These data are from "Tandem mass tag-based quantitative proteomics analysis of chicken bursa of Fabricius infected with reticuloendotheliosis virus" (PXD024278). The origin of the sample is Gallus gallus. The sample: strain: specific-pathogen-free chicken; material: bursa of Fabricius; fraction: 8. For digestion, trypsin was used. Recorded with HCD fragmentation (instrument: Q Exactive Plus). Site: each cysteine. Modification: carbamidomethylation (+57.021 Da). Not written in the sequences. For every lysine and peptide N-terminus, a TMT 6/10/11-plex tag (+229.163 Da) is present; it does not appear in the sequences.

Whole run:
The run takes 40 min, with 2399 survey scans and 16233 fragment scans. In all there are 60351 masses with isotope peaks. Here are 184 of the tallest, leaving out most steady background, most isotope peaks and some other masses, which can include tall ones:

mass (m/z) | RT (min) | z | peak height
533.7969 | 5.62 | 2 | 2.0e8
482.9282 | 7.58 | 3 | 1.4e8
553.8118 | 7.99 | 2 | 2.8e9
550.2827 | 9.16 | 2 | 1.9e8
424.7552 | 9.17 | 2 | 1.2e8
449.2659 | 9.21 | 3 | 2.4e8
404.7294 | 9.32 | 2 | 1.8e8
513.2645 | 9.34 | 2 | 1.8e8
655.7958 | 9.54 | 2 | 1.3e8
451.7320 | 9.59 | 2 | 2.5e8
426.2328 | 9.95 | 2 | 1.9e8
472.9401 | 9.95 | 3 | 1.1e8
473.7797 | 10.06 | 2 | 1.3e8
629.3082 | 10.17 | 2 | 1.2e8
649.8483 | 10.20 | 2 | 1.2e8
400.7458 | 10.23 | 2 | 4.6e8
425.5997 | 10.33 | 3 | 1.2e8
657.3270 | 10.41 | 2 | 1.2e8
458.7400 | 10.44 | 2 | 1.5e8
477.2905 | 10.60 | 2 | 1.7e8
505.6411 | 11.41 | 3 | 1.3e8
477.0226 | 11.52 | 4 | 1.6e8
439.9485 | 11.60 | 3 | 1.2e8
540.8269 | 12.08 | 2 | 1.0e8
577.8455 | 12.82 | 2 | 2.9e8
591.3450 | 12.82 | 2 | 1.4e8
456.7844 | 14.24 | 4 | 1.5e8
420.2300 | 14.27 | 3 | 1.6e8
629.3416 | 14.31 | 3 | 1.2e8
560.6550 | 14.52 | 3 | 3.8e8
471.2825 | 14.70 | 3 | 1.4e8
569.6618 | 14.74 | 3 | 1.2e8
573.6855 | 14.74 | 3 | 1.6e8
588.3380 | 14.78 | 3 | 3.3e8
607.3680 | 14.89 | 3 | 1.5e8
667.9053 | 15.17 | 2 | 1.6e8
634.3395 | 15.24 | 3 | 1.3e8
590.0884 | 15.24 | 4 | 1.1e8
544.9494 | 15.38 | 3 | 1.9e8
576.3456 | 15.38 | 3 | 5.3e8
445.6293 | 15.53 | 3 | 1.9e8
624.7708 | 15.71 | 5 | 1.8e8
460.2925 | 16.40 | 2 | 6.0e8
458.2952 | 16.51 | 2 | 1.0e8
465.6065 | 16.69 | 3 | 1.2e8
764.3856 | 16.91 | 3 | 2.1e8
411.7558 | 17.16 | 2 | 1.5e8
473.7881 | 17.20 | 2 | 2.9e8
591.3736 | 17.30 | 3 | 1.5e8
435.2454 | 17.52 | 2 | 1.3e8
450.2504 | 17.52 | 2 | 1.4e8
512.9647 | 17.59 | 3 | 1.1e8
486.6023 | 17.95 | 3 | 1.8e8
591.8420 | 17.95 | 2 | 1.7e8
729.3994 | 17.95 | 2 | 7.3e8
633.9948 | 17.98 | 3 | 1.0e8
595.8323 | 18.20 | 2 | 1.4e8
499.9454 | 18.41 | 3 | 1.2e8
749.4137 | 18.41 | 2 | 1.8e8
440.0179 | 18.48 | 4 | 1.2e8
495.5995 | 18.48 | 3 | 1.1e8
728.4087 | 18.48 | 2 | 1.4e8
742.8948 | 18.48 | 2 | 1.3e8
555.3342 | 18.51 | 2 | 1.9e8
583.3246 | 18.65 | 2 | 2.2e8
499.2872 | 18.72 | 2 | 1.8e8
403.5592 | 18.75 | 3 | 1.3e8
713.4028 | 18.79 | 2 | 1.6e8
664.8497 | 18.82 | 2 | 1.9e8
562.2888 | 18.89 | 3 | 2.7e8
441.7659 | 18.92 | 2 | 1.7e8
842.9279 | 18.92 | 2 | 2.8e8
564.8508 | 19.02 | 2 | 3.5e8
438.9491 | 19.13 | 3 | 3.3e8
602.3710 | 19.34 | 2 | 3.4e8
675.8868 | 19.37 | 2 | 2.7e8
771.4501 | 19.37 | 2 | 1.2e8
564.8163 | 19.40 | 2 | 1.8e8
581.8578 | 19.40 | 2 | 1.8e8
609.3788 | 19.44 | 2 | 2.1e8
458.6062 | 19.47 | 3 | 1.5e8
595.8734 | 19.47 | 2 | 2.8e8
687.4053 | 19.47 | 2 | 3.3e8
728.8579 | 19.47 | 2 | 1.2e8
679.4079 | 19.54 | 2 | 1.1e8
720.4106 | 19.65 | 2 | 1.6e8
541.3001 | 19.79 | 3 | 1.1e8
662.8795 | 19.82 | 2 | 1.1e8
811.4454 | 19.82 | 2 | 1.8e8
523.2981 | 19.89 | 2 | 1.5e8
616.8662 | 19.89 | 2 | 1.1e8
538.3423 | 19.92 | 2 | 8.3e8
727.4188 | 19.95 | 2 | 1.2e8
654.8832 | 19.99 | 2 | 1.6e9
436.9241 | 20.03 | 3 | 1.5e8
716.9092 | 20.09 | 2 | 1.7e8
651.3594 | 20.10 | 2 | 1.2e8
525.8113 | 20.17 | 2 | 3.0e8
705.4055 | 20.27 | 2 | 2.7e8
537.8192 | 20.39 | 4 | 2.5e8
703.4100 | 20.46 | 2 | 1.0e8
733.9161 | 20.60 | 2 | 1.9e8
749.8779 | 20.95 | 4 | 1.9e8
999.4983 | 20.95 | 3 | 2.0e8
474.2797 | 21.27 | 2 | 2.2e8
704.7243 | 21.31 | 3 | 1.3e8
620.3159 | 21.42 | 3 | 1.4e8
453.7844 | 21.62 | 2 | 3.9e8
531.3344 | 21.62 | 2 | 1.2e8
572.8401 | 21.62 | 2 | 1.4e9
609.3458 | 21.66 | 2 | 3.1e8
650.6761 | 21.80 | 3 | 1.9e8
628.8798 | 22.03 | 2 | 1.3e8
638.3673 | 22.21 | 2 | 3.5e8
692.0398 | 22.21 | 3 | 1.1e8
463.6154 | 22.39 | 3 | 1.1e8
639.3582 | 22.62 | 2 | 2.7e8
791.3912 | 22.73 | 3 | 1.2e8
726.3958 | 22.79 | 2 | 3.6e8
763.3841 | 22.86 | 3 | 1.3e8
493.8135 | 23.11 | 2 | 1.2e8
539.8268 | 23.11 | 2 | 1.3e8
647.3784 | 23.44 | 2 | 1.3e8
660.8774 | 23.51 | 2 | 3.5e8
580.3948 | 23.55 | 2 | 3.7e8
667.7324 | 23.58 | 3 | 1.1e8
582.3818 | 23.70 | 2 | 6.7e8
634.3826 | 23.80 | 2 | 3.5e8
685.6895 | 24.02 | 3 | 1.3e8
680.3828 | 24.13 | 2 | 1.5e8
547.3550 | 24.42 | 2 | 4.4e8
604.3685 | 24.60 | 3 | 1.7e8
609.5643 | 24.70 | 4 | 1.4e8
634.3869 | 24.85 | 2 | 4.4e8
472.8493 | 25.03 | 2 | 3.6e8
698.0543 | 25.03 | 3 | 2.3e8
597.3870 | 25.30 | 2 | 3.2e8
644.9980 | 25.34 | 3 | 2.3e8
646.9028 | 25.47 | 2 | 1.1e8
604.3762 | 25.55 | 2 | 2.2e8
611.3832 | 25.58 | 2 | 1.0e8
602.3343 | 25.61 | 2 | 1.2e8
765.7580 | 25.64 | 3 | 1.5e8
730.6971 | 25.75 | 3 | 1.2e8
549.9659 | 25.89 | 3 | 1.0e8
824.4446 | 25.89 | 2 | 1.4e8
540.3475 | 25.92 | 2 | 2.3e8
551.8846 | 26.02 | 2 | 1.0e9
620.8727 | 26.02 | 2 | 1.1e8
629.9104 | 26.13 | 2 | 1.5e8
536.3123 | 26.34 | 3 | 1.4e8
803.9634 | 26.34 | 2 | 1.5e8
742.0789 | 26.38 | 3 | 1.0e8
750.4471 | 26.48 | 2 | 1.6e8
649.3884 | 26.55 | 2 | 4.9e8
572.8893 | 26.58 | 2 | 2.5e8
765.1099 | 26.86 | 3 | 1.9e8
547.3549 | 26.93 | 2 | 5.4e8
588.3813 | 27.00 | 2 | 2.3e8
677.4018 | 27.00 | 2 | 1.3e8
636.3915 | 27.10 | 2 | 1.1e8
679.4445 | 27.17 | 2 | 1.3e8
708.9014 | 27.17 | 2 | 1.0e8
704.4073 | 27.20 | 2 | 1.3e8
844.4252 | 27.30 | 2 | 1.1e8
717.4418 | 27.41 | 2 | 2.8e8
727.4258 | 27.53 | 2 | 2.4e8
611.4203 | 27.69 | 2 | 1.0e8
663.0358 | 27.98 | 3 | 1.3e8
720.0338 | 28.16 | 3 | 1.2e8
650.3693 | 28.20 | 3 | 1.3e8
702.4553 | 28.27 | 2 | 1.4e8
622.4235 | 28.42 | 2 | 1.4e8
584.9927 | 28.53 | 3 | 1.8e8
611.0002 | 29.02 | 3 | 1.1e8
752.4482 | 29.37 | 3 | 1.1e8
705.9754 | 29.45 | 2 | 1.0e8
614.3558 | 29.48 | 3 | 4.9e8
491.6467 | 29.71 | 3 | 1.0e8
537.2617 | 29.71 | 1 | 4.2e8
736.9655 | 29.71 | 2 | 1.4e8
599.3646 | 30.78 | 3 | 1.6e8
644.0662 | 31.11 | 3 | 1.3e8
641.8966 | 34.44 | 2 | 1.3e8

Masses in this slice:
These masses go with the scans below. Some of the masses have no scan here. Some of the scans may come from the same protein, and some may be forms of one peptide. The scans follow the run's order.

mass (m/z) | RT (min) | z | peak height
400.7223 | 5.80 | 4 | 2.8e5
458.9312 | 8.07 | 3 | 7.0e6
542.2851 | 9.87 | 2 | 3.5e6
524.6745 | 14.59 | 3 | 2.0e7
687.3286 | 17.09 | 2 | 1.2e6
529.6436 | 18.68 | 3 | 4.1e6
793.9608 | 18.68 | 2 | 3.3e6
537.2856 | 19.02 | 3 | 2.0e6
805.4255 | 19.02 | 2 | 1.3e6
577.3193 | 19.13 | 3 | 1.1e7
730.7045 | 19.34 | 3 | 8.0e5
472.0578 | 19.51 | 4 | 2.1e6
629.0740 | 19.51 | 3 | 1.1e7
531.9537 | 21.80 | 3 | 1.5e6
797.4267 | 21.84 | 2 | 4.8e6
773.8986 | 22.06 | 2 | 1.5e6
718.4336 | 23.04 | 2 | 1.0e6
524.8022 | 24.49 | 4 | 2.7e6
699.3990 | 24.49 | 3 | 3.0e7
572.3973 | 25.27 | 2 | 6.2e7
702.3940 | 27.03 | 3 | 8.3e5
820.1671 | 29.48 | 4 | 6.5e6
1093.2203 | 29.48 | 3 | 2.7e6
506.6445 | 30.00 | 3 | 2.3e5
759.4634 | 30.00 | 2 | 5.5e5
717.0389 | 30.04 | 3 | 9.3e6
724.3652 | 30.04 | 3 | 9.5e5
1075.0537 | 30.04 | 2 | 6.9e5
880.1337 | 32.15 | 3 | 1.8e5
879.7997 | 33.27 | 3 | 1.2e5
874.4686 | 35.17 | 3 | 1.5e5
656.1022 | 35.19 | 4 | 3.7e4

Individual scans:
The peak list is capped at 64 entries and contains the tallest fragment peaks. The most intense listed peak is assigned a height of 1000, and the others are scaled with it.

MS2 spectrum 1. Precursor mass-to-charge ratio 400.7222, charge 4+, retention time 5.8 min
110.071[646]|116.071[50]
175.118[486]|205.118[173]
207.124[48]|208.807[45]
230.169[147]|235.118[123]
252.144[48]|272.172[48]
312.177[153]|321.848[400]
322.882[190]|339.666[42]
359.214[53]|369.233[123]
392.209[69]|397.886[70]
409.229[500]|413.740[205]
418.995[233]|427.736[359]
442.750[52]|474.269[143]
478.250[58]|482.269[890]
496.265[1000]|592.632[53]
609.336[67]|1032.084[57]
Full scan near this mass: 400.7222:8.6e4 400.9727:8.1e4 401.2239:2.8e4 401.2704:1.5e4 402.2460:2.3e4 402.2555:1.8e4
Matched peaks:
mz,ion
110.071,imm(H)
175.118,y1
205.118,y3^2
207.124,PH-CO internal
230.169,cleaved tag
235.118,PH internal
312.177,y2
359.214,b1
392.209,y3-NH3
397.886,b9^3
409.229,y3
427.736,b6^2
478.250,y4-H2O
496.265,y4
609.336,y5
Proposed sequence: EQRPGGHLSPHR
Confidence: firm
From: Mitogen-activated protein kinase kinase kinase kinase (LOC107055388, A0A8V0Y9Q1)

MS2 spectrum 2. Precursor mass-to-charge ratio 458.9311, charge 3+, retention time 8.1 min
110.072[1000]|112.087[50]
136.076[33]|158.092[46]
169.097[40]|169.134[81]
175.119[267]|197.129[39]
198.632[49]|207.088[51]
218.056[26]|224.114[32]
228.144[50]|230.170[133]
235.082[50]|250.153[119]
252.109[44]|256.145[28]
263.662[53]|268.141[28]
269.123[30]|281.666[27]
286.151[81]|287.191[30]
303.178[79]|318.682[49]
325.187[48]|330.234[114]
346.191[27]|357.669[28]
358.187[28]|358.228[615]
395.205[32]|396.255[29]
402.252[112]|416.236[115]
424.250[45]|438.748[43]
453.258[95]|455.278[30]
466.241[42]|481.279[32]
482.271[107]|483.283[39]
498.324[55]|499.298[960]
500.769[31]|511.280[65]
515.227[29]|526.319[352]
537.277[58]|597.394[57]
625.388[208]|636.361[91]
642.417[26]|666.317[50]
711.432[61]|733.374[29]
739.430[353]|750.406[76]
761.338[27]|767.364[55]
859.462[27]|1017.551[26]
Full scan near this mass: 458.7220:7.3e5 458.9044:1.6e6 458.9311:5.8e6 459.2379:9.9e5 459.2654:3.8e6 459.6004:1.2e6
Matched peaks:
mz,ion
110.072,imm(H)
112.087,imm(R-NH3)
158.092,y1-NH3
169.097,PA internal
169.134,PV-CO internal
175.119,y1
197.129,PV internal
224.114,NH-CO internal
230.170,cleaved tag
250.153,y4^2
252.109,NH internal
286.151,y2-NH3
303.178,y2
318.682,y5^2
325.187,PVQ internal
330.234,a1
358.228,b1
438.748,b6^2
453.258,precursor-NH3^3
455.278,b2
482.271,y4-NH3
498.324,a3
499.298,y4
500.769,y9-NH3^2
526.319,b3
597.394,a4
625.388,b4
636.361,y5
711.432,a5
733.374,y6-NH3
739.430,b5
750.406,y6
859.462,b6-NH3
1017.551,y9
Proposed sequence: QPAVNHPVQR
Confidence: firm
From: Zona occludens protein 1 (TJP1, A0A8V1A0B4)

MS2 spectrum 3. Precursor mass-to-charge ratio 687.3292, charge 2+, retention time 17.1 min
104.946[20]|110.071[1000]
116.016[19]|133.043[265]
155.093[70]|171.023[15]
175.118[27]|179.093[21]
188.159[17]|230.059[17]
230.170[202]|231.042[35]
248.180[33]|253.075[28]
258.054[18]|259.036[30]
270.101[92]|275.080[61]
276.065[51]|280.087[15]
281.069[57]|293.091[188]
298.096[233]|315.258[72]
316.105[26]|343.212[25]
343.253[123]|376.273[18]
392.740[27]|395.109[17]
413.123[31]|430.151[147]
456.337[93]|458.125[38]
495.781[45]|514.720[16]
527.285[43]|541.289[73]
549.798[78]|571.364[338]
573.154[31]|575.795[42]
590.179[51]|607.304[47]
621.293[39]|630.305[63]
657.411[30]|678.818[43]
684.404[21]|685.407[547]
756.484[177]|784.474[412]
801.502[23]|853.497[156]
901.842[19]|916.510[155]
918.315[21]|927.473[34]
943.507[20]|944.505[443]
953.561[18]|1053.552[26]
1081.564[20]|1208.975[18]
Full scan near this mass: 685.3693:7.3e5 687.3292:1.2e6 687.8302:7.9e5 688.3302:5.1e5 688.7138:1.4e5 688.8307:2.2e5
Matched peaks:
mz,ion
110.071,imm(H)
133.043,imm(C(cam))
230.170,cleaved tag
270.101,CH-CO internal
275.080,y2-H2O
276.065,y2-NH3
293.091,y2
298.096,CH internal
315.258,a1
343.253,b1
413.123,y3-NH3
430.151,y3
456.337,b2
458.125,CHC internal
541.289,b7^2
571.364,b3
573.154,y4-NH3
590.179,y4
657.411,a4
678.818,precursor-NH3^2
685.407,b4
756.484,a5
784.474,b5
916.510,a6
918.315,y7
927.473,b6-NH3
944.505,b6
1081.564,b7
Proposed sequence: LIDNVCHCN
Confidence: firm
From: Epithelial cell adhesion molecule (EPCAM, Q5F381)

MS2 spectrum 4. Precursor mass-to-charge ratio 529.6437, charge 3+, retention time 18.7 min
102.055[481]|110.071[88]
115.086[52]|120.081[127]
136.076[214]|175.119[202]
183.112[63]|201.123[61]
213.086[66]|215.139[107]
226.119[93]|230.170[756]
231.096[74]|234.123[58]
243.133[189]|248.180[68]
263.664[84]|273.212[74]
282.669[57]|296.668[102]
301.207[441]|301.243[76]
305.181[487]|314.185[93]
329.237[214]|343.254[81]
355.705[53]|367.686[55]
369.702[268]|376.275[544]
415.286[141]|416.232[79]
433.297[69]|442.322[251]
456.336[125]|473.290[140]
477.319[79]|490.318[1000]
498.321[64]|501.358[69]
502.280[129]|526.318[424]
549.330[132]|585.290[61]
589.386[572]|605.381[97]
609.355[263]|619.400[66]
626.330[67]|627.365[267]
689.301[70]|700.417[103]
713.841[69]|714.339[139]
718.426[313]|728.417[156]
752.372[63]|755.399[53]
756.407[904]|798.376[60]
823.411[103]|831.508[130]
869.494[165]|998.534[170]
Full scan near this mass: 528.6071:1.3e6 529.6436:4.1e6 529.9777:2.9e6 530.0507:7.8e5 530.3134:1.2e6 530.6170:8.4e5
Matched peaks:
mz,ion
102.055,imm(E)
213.086,TE-H2O internal
215.139,EL-CO internal
226.119,PQ internal
230.170,cleaved tag
231.096,TE internal
243.133,EL internal
273.212,a1
301.207,b1
376.275,y1
473.290,y2-NH3
490.318,y2
498.321,a3
526.318,b3
589.386,y3
609.355,b4-H2O
627.365,b4
700.417,y4-H2O
718.426,y4
728.417,a5
756.407,b5
831.508,y5
869.494,b6
998.534,b7
Proposed sequence: APQTELEVNK
Confidence: firm
From: Endoglin (ENG, A0A8V1A786)

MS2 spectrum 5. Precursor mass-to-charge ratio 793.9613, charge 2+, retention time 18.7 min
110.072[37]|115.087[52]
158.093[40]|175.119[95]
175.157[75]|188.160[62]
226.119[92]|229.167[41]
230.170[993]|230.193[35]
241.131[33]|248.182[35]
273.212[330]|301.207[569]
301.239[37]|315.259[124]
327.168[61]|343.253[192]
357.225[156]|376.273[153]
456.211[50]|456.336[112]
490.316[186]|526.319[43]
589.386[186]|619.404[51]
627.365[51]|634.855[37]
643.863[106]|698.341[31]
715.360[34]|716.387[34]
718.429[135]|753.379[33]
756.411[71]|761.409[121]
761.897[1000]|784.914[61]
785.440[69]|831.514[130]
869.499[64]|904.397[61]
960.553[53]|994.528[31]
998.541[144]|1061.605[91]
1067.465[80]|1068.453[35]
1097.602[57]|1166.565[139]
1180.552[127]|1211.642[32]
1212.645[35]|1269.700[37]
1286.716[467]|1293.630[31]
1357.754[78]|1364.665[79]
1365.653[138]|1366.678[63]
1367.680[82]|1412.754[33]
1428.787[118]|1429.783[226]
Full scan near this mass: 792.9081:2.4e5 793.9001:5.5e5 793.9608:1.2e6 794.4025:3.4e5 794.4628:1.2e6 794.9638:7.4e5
Same neutral mass as scan 4, in a different charge state and at about the same time. Shared peaks include that scan's b5, b6, b7, y1, y2, y3, y4 and y5.
Matched peaks:
mz,ion
230.170,cleaved tag
273.212,a1
301.207,b1
327.168,PQT internal
376.273,y1
456.211,PQTE internal
490.316,y2
526.319,b3
589.386,y3
627.365,b4
634.855,y9-H2O^2
643.863,y9^2
718.429,y4
756.411,b5
785.440,precursor-NH3^2
831.514,y5
869.499,b6
960.553,y6
998.541,b7
1061.605,y7
1097.602,b8
1211.642,b9
1212.645,b9 13C
1269.700,y9-NH3
1286.716,y9
Proposed sequence: APQTELEVNK
Confidence: firm
From: Endoglin (ENG, A0A8V1A786)

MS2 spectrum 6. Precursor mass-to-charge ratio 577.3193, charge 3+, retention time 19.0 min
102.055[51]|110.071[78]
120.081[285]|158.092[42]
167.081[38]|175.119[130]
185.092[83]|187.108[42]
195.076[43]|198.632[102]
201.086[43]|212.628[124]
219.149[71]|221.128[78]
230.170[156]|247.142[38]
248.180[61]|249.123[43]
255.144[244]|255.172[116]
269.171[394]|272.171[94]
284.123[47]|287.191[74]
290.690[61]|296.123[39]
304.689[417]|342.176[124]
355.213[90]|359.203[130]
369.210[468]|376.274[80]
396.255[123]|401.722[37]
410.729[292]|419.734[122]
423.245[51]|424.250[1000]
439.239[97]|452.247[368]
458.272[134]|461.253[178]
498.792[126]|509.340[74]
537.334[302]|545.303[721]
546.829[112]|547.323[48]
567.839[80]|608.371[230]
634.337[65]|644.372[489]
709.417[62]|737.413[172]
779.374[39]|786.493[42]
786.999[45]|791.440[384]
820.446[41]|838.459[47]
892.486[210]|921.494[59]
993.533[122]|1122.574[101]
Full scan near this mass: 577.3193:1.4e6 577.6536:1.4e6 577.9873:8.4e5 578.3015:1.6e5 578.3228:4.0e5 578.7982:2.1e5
Matched peaks:
mz,ion
102.055,imm(E)
110.071,imm(H)
120.081,imm(F)
158.092,y1-NH3
167.081,SP-H2O internal
175.119,y1
185.092,SP internal
187.108,VS internal
201.086,AE internal
212.628,b2^2
219.149,FV-CO internal
221.128,y4-NH3^2
230.170,cleaved tag
247.142,FV internal
249.123,TF internal
255.144,y2-NH3
269.171,b3^2
272.171,y2
287.191,b1
304.689,b4^2
342.176,y3-NH3
359.203,y3
369.210,b5^2
396.255,a2
410.729,b6-H2O^2
419.734,b6^2
424.250,b2
458.272,y4
461.253,b7-H2O^2
509.340,a3
537.334,b3
545.303,y5
608.371,b4
644.372,y6
709.417,a5
737.413,b5
791.440,y7
820.446,b6-H2O
838.459,b6
892.486,y8
921.494,b7-H2O
993.533,y9
1122.574,y10
Proposed sequence: GHLAETTFVSVSPR
Confidence: firm
From: Selenocysteine lyase (SCLY, A0A8V1A7S2)

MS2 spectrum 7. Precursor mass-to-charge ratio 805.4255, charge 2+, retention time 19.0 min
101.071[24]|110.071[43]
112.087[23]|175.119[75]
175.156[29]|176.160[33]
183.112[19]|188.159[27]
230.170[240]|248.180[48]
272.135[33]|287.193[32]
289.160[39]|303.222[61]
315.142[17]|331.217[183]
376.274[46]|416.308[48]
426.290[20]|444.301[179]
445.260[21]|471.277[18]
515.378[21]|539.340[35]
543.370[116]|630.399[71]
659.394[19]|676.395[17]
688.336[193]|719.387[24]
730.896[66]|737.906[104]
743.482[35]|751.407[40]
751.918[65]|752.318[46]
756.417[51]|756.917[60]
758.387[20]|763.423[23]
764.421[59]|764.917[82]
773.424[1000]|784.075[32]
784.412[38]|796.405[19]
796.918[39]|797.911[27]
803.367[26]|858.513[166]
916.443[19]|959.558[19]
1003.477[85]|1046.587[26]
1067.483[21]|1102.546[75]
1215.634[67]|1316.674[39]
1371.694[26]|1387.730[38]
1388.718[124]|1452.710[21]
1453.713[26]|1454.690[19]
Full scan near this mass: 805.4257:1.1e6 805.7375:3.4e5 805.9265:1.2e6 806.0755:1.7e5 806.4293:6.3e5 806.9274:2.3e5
Matched peaks:
mz,ion
101.071,imm(Q)
112.087,imm(R-NH3)
175.119,y1
230.170,cleaved tag
272.135,y2-NH3
289.160,y2
303.222,a1
331.217,b1
416.308,a2
426.290,b2-H2O
444.301,b2
515.378,a3
543.370,b3
630.399,b4
688.336,y6-CH4SO
743.482,b5
773.424,precursor-CH4SO^2
796.405,precursor-H2O^2
796.918,precursor-NH3^2
803.367,y7-CH4SO
858.513,b6
916.443,y8-CH4SO
959.558,b7
1003.477,y9-CH4SO
1046.587,b8
1067.483,y9
1102.546,y10-CH4SO
1215.634,y11-CH4SO
Proposed sequence: TIVSLDTSQM(+15.99)NR
Confidence: firm
From: Alkylglycerone-phosphate synthase (AGPS, F1P5J7)

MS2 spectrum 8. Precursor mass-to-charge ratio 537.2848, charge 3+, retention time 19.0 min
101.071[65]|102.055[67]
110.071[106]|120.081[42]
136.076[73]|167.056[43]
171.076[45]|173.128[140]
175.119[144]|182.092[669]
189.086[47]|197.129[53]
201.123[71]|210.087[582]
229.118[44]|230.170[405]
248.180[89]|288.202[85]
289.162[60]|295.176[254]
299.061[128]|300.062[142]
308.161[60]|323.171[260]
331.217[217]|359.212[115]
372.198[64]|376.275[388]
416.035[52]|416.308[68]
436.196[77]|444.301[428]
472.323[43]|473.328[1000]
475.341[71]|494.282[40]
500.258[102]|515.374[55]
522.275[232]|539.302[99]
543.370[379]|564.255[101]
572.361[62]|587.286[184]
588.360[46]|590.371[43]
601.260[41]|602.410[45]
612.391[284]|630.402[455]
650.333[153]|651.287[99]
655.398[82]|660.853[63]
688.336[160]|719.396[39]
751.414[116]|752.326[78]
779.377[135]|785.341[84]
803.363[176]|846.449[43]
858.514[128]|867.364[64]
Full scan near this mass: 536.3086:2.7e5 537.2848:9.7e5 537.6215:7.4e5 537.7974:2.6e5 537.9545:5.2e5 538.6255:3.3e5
Same neutral mass as scan 7, in a different charge state and at about the same time. Recurring here: that scan's b1, b2, b3, b4, b6, y1 and y2.
Matched peaks:
mz,ion
101.071,imm(Q)
175.119,y1
210.087,y3-NH3^2
230.170,cleaved tag
289.162,y2
331.217,b1
372.198,y3-CH4SO
416.308,a2
436.196,y3
444.301,b2
500.258,y4-CH4SO
515.374,a3
543.370,b3
564.255,y4
587.286,y5-CH4SO
602.410,a4
612.391,b4-H2O
630.402,b4
651.287,y5
688.336,y6-CH4SO
803.363,y7-CH4SO
858.514,b6
867.364,y7
Proposed sequence: TIVSLDTSQM(+15.99)NR
Confidence: firm
From: Alkylglycerone-phosphate synthase (AGPS, F1P5J7)

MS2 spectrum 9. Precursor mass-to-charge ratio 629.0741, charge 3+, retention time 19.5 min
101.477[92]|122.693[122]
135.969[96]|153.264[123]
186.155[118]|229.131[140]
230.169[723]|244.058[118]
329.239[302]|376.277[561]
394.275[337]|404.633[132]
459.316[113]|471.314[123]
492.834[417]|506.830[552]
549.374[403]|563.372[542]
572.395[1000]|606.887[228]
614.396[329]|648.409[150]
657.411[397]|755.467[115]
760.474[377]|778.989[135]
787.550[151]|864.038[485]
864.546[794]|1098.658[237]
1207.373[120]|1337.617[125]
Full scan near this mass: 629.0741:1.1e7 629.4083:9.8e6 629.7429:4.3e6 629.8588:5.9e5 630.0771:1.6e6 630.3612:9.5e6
Matched peaks:
mz,ion
230.169,cleaved tag
329.239,b1
376.277,y1
394.275,b3^2
471.314,b5^2
506.830,b6^2
563.372,b7^2
572.395,y3
606.887,b8^2
648.409,b9-H2O^2
657.411,b9^2
755.467,b11^2
760.474,y5
778.989,y11^2
787.550,b3
1098.658,y9
Proposed sequence: VTKPGAISTPVK
Confidence: firm
From: Zona occludens protein 1 (TJP1, A0A8V1A0B4)

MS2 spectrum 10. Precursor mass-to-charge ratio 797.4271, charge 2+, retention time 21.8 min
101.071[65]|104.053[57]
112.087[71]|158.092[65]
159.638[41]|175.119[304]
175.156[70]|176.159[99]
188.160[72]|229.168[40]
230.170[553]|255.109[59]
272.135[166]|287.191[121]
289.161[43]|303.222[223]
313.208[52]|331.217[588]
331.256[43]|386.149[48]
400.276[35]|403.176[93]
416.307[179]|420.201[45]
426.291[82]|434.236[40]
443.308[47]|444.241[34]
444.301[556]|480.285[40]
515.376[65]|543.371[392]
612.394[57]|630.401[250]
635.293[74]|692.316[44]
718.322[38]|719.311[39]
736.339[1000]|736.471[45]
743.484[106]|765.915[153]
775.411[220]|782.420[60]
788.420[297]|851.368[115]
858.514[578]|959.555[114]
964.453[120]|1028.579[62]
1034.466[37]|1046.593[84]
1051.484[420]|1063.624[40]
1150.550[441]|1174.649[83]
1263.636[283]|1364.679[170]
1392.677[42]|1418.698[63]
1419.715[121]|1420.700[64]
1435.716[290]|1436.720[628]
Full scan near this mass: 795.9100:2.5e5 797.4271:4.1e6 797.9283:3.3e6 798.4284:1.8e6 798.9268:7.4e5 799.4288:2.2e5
Against scan 8, the neutral mass is about 15.99 Da lighter. Shared peaks include that scan's b1, b2, b3, b4, b6, y1 and y2. Shifted by that mass: that scan's y3 to 420.201, y5 to 635.293, y7 to 851.368.
Matched peaks:
mz,ion
101.071,imm(Q)
104.053,imm(M)
112.087,imm(R-NH3)
158.092,y1-NH3
175.119,y1
230.170,cleaved tag
272.135,y2-NH3
289.161,y2
303.222,a1
331.217,b1
403.176,y3-NH3
416.307,a2
420.201,y3
426.291,b2-H2O
444.301,b2
515.376,a3
543.371,b3
612.394,b4-H2O
630.401,b4
635.293,y5
718.322,y6-H2O
719.311,y6-NH3
736.339,y6
743.484,b5
788.420,precursor-H2O^2
851.368,y7
858.514,b6
959.555,b7
964.453,y8
1028.579,b8-H2O
1034.466,y9-NH3
1046.593,b8
1051.484,y9
1150.550,y10
1174.649,b9
1263.636,y11
Proposed sequence: TIVSLDTSQMNR
Confidence: firm
From: Alkylglycerone-phosphate synthase (AGPS, F1P5J7)

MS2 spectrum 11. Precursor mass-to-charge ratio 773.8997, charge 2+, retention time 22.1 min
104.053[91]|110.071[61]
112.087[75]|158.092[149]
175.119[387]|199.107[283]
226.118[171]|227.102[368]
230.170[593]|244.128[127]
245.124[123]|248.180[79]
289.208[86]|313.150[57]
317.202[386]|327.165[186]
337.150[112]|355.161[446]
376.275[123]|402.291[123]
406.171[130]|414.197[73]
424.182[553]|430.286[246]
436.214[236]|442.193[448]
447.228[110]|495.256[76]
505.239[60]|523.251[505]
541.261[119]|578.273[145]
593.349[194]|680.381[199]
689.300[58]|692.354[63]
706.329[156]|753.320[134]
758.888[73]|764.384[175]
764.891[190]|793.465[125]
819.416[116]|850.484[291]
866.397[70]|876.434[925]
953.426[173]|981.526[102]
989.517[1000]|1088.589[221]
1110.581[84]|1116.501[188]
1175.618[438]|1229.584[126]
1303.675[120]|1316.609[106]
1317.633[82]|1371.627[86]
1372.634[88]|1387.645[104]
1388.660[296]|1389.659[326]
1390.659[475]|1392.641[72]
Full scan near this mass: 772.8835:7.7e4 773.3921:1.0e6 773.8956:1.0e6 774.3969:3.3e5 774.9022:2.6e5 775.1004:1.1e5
Matched peaks:
mz,ion
104.053,imm(M)
112.087,imm(R-NH3)
158.092,y1-NH3
175.119,y1
230.170,cleaved tag
245.124,y2-NH3
289.208,a1
317.202,b1
402.291,a2
430.286,b2
436.214,y4
593.349,b3
680.381,b4
753.320,y7
764.384,precursor-H2O^2
764.891,precursor-H2O^2 13C
793.465,b5
850.484,b6
866.397,y8
953.426,y9
981.526,b7
1116.501,y10
1229.584,y11
Proposed sequence: SLYSLGMESSSR selected as M+1
Confidence: good
From: FAST kinase domain-containing protein 4 (TBRG4, A0A8V1AC66)

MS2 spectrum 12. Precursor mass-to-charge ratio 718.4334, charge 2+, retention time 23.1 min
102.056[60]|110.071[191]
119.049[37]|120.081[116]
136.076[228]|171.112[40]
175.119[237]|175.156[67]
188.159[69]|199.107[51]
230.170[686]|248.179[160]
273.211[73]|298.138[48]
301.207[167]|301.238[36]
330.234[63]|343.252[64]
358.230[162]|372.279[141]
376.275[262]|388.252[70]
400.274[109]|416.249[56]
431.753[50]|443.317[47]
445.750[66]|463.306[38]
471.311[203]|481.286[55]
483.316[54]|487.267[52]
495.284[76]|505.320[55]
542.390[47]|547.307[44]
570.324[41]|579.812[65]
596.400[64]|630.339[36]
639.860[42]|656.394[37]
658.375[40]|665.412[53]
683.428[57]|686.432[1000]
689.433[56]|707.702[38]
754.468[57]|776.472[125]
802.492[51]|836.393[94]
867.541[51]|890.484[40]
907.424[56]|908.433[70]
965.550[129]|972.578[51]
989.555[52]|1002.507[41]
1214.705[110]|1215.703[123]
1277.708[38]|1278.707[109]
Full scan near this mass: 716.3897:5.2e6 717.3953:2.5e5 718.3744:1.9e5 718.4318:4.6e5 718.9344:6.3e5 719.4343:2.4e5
Matched peaks:
mz,ion
102.056,imm(E)
230.170,cleaved tag
273.211,a1
301.207,b1
372.279,a2
376.275,y1
400.274,b2
505.320,y2
547.307,b3
596.400,b4-CH4SO
683.428,b5-CH4SO
686.432,precursor-CH4SO^2
689.433,y4
754.468,b6-CH4SO
776.472,y5
Proposed sequence: AVM(+15.99)ISAIEK
Confidence: good
From: Splicing factor 3B subunit 3 (SF3B3, A0A1D6UPS9)

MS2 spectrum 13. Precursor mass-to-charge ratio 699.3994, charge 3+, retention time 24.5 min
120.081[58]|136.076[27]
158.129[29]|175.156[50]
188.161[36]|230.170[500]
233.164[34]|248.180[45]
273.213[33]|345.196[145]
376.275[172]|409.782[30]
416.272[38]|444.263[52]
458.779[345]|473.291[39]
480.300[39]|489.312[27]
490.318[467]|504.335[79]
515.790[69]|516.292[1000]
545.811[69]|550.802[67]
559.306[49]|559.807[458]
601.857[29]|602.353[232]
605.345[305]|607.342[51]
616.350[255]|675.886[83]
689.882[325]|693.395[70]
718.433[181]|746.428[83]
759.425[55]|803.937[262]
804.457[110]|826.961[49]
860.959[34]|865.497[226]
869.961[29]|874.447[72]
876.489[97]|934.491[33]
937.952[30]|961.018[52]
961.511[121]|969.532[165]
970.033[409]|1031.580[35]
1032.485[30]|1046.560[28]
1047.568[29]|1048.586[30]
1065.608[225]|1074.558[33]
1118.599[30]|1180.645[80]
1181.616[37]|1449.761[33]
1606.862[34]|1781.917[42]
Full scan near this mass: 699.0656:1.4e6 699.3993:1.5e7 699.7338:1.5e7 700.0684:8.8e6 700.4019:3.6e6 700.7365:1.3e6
Matched peaks:
mz,ion
120.081,imm(F)
230.170,cleaved tag
345.196,b1
376.275,y1
416.272,a2
444.263,b2
458.779,b4^2
473.291,y2-NH3
490.318,y2
516.292,b5^2
550.802,b6-H2O^2
559.807,b6^2
605.345,y3
607.342,b7-H2O^2
616.350,b7^2
689.882,b8^2
693.395,precursor-H2O^3
718.433,y4
746.428,b9^2
803.937,b10^2
826.961,y10^2
860.959,b11^2
865.497,y5
876.489,y11^2
1031.580,b5
1048.586,y7-NH3
1065.608,y7
1118.599,b6
1180.645,y8
1606.862,b10
Proposed sequence: DVKDDSIFLN(+0.98)NK
Confidence: firm
From: Epithelial cell adhesion molecule (EPCAM, Q5F381)

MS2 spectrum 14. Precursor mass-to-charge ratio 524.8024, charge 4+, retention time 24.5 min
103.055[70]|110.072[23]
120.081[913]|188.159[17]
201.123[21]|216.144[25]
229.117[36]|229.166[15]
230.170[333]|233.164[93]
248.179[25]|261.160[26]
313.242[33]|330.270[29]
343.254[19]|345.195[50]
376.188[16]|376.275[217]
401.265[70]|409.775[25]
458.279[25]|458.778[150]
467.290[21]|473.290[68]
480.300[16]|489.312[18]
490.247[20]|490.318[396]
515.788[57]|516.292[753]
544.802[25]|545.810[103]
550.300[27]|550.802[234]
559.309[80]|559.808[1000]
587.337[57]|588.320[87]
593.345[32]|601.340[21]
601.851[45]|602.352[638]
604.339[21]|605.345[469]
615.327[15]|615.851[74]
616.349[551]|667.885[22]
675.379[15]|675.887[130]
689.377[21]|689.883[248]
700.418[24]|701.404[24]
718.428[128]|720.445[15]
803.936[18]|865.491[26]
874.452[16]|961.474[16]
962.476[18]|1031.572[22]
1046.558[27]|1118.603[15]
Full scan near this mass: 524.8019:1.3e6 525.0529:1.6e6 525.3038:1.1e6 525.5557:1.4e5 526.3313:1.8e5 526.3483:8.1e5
Same neutral mass as scan 13, at another charge and at about the same time. Recurring here: scan 13's b7^2, b8^2, b10^2, y1, y2, y3, y4 and y5.
Matched peaks:
mz,ion
120.081,imm(F)
201.123,SI internal
229.117,LN(+0.98) internal
230.170,cleaved tag
233.164,IF-CO internal
261.160,IF internal
345.195,b1
376.188,FLN(+0.98) internal
376.275,y1
401.265,b3^2
458.778,b4^2
473.290,y2-NH3
490.318,y2
516.292,b5^2
550.802,b6-H2O^2
559.808,b6^2
587.337,y3-H2O
588.320,y3-NH3
605.345,y3
616.349,b7^2
689.883,b8^2
700.418,y4-H2O
701.404,y4-NH3
718.428,y4
803.936,b10^2
865.491,y5
1031.572,b5
1118.603,b6
Proposed sequence: DVKDDSIFLN(+0.98)NK
Confidence: firm
From: Epithelial cell adhesion molecule (EPCAM, Q5F381)

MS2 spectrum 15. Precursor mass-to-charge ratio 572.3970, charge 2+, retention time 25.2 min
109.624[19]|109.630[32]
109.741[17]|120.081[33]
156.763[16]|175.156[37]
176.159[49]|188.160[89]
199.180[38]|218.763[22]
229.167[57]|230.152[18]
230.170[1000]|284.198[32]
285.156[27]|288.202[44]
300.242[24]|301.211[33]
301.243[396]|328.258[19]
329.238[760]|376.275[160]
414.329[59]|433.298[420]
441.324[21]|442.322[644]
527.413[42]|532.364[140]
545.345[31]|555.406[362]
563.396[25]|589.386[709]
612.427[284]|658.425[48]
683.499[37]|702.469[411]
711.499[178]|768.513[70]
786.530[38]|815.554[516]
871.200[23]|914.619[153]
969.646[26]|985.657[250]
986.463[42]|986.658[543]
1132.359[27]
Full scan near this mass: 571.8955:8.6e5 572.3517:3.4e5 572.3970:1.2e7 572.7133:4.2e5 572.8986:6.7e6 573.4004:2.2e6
Matched peaks:
mz,ion
230.170,cleaved tag
284.198,LIG internal
301.243,a1
329.238,b1
376.275,y1
414.329,a2
433.298,y2
442.322,b2
527.413,a3
532.364,y3
555.406,b3
563.396,precursor-H2O^2
589.386,y4
612.427,b4
683.499,a5
702.469,y5
711.499,b5
768.513,b6
815.554,y6
Proposed sequence: VLIGVGK
Confidence: firm
From: Splicing factor 3B subunit 3 (SF3B3, A0A1D6UPS9)

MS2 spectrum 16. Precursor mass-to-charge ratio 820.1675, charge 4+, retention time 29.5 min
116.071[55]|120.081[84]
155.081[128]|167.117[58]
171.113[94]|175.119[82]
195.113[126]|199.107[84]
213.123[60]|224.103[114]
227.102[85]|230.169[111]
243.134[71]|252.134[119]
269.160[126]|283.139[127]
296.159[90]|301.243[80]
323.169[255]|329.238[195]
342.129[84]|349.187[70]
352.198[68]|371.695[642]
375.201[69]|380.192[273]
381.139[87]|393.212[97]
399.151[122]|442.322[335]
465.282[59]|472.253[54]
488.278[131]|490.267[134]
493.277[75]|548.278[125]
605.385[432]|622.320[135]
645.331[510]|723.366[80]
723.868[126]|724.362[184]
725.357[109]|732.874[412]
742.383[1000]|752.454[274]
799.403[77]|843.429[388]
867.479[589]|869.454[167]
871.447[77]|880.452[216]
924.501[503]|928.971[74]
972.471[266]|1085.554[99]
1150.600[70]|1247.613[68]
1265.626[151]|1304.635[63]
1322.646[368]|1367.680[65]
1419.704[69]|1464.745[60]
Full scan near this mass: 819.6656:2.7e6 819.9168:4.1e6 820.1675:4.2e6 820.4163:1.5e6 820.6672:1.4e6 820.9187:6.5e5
Matched peaks:
mz,ion
120.081,imm(F)
155.081,GP internal
167.117,PP-CO internal
171.113,PT-CO internal
175.119,y1
195.113,PP internal
199.107,PT internal
227.102,PE internal
230.169,cleaved tag
243.134,LE internal
252.134,GPP internal
283.139,PGQ internal
296.159,PPT internal
301.243,a1
323.169,y7^2
329.238,b1
342.129,PED internal
349.187,GPPP internal
371.695,y8^2
380.192,PPGQ internal
393.212,PPPT internal
399.151,DGPE internal
442.322,b2
490.267,PPPPT internal
493.277,PPGQL internal
548.278,y6
605.385,b3
622.320,PPGQLE internal
645.331,y7
723.868,y15-H2O^2
725.357,y8-NH3
732.874,y15^2
742.383,y8
752.454,b4
843.429,y9
867.479,b5
871.447,y18-H2O^2
880.452,y18^2
924.501,b6
928.971,y19^2
972.471,y10
1085.554,y11
1150.600,b8
1247.613,b9-H2O
1265.626,b9
1304.635,b10-H2O
1322.646,b10
1367.680,y14
1419.704,b11
1464.745,y15
Proposed sequence: VLYFDGPEDGPPPPTPPGQLETPPGASSAR selected as M+2
Confidence: firm
From: Extended synaptotagmin-1 (ESYT1, A0A8V1A0A0)

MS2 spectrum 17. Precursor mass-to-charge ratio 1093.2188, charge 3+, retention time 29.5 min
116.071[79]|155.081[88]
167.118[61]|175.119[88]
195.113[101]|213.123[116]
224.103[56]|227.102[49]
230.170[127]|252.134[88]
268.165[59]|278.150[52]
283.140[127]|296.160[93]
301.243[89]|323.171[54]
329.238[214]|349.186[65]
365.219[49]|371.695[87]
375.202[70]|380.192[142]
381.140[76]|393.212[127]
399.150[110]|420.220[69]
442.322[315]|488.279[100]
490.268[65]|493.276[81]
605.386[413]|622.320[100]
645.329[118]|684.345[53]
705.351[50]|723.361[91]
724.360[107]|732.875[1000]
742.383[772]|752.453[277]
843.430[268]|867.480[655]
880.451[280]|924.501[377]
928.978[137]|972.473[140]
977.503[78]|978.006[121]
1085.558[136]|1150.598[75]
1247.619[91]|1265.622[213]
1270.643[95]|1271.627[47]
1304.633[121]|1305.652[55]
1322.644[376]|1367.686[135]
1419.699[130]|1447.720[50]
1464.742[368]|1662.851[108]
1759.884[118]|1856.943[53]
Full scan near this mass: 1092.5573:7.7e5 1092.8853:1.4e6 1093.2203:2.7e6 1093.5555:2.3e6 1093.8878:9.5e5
Matched peaks:
mz,ion
155.081,GP internal
167.118,PP-CO internal
175.119,y1
195.113,PP internal
227.102,PE internal
230.170,cleaved tag
252.134,GPP internal
278.150,PPT-H2O internal
283.140,PGQ internal
296.160,PPT internal
301.243,a1
323.171,y7^2
329.238,b1
349.186,GPPP internal
371.695,y8^2
380.192,PPGQ internal
393.212,PPPT internal
399.150,DGPE internal
420.220,y4
442.322,b2
490.268,PPPPT internal
493.276,PPGQL internal
605.386,b3
622.320,PPGQLE internal
645.329,y7
684.345,y14^2
732.875,y15^2
742.383,y8
752.453,b4
843.430,y9
867.480,b5
880.451,y18^2
924.501,b6
928.978,y19^2
972.473,y10
977.503,y20^2
978.006,y20^2 13C
1085.558,y11
1150.598,b8
1247.619,b9-H2O
1265.622,b9
1270.643,y13
1304.633,b10-H2O
1322.644,b10
1367.686,y14
1419.699,b11
1447.720,y15-NH3
1464.742,y15
1662.851,y17
1759.884,y18
1856.943,y19
Proposed sequence: VLYFDGPEDGPPPPTPPGQLETPPGASSAR selected as M+2
Confidence: firm
From: Extended synaptotagmin-1 (ESYT1, A0A8V1A0A0)

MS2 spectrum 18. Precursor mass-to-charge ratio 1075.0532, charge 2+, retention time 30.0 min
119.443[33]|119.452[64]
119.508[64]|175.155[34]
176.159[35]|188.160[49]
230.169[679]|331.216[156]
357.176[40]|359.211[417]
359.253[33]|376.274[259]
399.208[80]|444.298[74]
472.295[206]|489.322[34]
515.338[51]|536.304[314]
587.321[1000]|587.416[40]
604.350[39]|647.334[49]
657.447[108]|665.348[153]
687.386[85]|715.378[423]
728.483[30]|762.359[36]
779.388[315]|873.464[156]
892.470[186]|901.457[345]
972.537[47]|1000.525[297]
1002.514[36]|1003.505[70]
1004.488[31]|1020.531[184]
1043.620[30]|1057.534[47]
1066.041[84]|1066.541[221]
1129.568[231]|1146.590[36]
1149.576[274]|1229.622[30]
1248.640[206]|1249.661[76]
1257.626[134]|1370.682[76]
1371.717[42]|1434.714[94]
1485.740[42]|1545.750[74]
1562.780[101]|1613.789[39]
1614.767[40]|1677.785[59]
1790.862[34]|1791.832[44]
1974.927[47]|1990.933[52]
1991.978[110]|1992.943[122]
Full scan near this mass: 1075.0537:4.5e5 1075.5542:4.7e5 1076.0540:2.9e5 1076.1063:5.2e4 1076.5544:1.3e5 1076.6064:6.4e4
Matched peaks:
mz,ion
230.169,cleaved tag
331.216,a1
357.176,LDQ internal
359.211,b1
376.274,y1
444.298,a2
472.295,b2
536.304,y2
587.321,b3
647.334,y3-H2O
665.348,y3
687.386,a4
715.378,b4
762.359,y4-NH3
779.388,y4
873.464,a5
892.470,y5
901.457,b5
972.537,a6
1000.525,b6
1002.514,y6-H2O
1003.505,y6-NH3
1020.531,y6
1066.041,precursor-H2O^2
1066.541,precursor-NH3^2
1129.568,b7
1149.576,y7
1248.640,y8
1257.626,b8
1434.714,y9
1545.750,y10-NH3
1562.780,y10
1613.789,b11
Proposed sequence: ELDQWVEQLNECK
Confidence: firm
From: Serine/threonine-protein phosphatase (PPP2CA, Q5ZM47)

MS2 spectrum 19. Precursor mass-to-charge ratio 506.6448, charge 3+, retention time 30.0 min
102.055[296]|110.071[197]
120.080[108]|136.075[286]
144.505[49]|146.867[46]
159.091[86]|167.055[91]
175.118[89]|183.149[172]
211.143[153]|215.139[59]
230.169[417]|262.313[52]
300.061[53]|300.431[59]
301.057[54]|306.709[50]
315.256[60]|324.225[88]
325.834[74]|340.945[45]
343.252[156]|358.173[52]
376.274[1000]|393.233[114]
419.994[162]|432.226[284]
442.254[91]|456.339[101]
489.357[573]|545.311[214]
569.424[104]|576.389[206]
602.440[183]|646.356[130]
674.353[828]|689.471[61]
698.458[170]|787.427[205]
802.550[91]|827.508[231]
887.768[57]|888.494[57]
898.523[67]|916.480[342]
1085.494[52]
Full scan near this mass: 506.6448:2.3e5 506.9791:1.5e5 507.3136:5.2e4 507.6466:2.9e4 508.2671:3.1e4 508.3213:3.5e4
Matched peaks:
mz,ion
102.055,imm(E)
230.169,cleaved tag
376.274,y1
432.226,b2
489.357,y2
545.311,b3
602.440,y3
646.356,a4
674.353,b4
916.480,b6
Proposed sequence: SDLEIELLK
Confidence: firm
From: Family with sequence similarity 107 member B (FAM107B, A0A8V0XQT8)

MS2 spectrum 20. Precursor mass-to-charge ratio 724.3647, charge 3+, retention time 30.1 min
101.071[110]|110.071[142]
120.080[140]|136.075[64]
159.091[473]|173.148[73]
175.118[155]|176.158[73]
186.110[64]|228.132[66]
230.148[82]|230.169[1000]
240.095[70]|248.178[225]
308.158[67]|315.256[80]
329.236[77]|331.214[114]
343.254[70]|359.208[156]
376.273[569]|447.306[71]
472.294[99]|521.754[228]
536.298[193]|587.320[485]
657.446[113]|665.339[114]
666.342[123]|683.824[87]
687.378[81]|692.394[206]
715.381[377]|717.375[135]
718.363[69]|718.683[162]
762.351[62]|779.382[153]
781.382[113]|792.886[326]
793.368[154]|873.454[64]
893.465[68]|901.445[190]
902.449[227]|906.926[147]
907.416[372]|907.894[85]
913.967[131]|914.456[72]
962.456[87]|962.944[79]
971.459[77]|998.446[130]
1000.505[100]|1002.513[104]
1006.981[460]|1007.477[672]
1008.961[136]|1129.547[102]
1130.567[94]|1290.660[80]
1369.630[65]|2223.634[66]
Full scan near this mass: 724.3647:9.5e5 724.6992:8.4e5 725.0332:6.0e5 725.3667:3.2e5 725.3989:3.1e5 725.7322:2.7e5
Matched peaks: none made
Proposed sequence: unassigned

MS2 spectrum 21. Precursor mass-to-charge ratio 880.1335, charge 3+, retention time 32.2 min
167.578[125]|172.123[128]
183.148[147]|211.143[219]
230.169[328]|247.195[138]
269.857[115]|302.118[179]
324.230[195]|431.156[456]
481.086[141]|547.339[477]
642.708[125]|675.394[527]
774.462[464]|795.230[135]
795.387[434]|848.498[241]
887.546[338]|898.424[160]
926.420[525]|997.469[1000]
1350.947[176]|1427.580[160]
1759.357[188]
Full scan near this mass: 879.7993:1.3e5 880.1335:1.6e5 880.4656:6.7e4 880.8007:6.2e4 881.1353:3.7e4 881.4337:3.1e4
Matched peaks:
mz,ion
183.148,PL-CO internal
211.143,PL internal
230.169,cleaved tag
302.118,P(+15.99)GM internal
431.156,P(+15.99)GME internal
547.339,y3
675.394,y4
774.462,y5
795.387,b4
887.546,y6
926.420,b5
997.469,b6
Proposed sequence: ECYLMAP(+15.99)GMEPLLLVQGNK selected as M+1
Confidence: tentative
Also possible: ECYLMAPGM(+15.99)EPLLLVQGNK selected as M+1, speculative
Localization is not certain.
From: Endoglin (ENG, A0A8V1A786)

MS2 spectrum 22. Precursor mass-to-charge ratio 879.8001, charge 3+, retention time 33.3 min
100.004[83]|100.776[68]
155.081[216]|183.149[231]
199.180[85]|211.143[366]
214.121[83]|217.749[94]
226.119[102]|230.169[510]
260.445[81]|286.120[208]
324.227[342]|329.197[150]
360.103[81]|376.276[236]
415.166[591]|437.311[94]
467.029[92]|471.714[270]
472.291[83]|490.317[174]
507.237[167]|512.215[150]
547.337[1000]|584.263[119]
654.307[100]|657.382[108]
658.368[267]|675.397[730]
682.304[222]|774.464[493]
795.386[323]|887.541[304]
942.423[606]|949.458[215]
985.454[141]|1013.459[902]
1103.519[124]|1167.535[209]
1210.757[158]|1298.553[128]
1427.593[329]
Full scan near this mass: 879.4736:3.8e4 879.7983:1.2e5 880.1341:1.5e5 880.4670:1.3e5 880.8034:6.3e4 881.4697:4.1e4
Matched peaks:
mz,ion
155.081,PG internal
183.149,PL-CO internal
211.143,PL internal
226.119,APG internal
230.169,cleaved tag
286.120,PGM internal
324.227,PLL internal
376.276,y1
415.166,PGME internal
437.311,PLLL internal
490.317,y2
512.215,PGMEP internal
547.337,y3
654.307,a3
657.382,y4-H2O
658.368,y4-NH3
675.397,y4
682.304,b3
774.464,y5
795.386,b4
887.541,y6
942.423,b5
949.458,b6-CH4SO
1013.459,b6
1167.535,b8
1210.757,y9
Proposed sequence: ECYLM(+15.99)APGMEPLLLVQGNK
Confidence: firm
From: Endoglin (ENG, A0A8V1A786)

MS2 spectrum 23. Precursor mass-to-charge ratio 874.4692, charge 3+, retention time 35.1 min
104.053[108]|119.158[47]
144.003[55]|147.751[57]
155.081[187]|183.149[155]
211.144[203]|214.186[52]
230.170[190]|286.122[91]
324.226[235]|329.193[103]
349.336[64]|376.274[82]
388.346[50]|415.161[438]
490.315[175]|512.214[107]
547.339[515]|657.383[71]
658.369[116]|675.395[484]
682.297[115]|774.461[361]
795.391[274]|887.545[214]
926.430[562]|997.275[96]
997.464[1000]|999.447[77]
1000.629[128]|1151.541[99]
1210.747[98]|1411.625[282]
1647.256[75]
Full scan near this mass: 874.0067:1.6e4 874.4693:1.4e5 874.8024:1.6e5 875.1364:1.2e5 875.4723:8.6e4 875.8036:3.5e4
Relative to scan 22, this peptide measures about 15.99 Da lighter. Shared peaks include that scan's b3, b4, y1, y2, y3, y4, y5 and y6. Shifted by that mass: that scan's b5 to 926.430, b6 to 997.464, b8 to 1151.541.
Matched peaks:
mz,ion
104.053,imm(M)
155.081,PG internal
183.149,PL-CO internal
211.144,PL internal
230.170,cleaved tag
286.122,PGM internal
324.226,PLL internal
376.274,y1
415.161,PGME internal
490.315,y2
512.214,PGMEP internal
547.339,y3
657.383,y4-H2O
658.369,y4-NH3
675.395,y4
682.297,b3
774.461,y5
795.391,b4
887.545,y6
926.430,b5
997.464,b6
1000.629,y7
1151.541,b8
1411.625,b10
Proposed sequence: ECYLMAPGMEPLLLVQGNK
Confidence: firm
From: Endoglin (ENG, A0A8V1A786)

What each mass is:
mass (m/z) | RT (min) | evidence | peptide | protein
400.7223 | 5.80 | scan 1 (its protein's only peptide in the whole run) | EQRPGGHLSPHR | Mitogen-activated protein kinase kinase kinase kinase (A0A8V0Y9Q1) (rests on one peptide)
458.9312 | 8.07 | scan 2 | QPAVNHPVQR | TJP1
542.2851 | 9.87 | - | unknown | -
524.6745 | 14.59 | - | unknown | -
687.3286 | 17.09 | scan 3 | LIDNVCHCN | EPCAM
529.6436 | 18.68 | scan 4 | APQTELEVNK | ENG
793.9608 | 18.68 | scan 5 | APQTELEVNK | ENG
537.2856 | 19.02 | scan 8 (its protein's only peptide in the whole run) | TIVSLDTSQM(+15.99)NR | AGPS (rests on one peptide)
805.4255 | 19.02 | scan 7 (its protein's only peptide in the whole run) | TIVSLDTSQM(+15.99)NR | AGPS (rests on one peptide)
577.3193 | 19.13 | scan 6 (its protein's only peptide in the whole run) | GHLAETTFVSVSPR | SCLY (rests on one peptide)
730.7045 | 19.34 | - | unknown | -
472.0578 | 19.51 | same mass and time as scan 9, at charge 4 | VTKPGAISTPVK | TJP1
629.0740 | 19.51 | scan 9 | VTKPGAISTPVK | TJP1
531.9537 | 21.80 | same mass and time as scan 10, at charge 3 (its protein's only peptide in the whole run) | TIVSLDTSQMNR | AGPS (rests on one peptide)
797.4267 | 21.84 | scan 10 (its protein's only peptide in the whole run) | TIVSLDTSQMNR | AGPS (rests on one peptide)
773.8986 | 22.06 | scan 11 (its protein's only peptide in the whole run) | SLYSLGMESSSR selected as M+1 | TBRG4 (rests on one peptide)
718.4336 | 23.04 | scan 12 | AVM(+15.99)ISAIEK | SF3B3
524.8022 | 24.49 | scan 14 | DVKDDSIFLN(+0.98)NK | EPCAM
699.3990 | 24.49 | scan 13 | DVKDDSIFLN(+0.98)NK | EPCAM
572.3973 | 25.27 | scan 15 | VLIGVGK | SF3B3
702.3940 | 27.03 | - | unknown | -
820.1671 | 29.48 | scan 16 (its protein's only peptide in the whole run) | VLYFDGPEDGPPPPTPPGQLETPPGASSAR selected as M+2 | ESYT1 (rests on one peptide)
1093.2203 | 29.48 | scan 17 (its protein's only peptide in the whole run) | VLYFDGPEDGPPPPTPPGQLETPPGASSAR selected as M+2 | ESYT1 (rests on one peptide)
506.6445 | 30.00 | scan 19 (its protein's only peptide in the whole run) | SDLEIELLK | FAM107B (rests on one peptide)
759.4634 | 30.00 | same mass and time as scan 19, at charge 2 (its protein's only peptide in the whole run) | SDLEIELLK | FAM107B (rests on one peptide)
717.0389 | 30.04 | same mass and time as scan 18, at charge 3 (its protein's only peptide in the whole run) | ELDQWVEQLNECK | PPP2CA (rests on one peptide)
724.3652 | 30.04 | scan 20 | unknown | -
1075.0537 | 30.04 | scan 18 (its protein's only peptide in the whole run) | ELDQWVEQLNECK | PPP2CA (rests on one peptide)
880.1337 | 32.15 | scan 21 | ECYLMAP(+15.99)GMEPLLLVQGNK selected as M+1 (site uncertain) | ENG
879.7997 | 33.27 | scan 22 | ECYLM(+15.99)APGMEPLLLVQGNK | ENG
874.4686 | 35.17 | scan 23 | ECYLMAPGMEPLLLVQGNK | ENG
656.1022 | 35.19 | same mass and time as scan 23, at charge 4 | ECYLMAPGMEPLLLVQGNK | ENG

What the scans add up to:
- Scans 2 and 9: 2 peptides of Zona occludens protein 1 (TJP1, A0A8V1A0B4). These scans cover residues 546-557 and 1142-1151 of its 1887 residues.
- Scans 3, 13 and 14: 2 peptides of Epithelial cell adhesion molecule (EPCAM, Q5F381). These scans cover residues 36-44 and 214-225 of its 306 residues.
- Scans 4, 5, 21, 22 and 23: 2 peptides of Endoglin (ENG, A0A8V1A786). These scans cover residues 619-628 and 649-667 of its 809 residues.
- Scans 12 and 15: 2 peptides of Splicing factor 3B subunit 3 (SF3B3, A0A1D6UPS9). These scans cover residues 129-137 and 959-965 of its 1217 residues.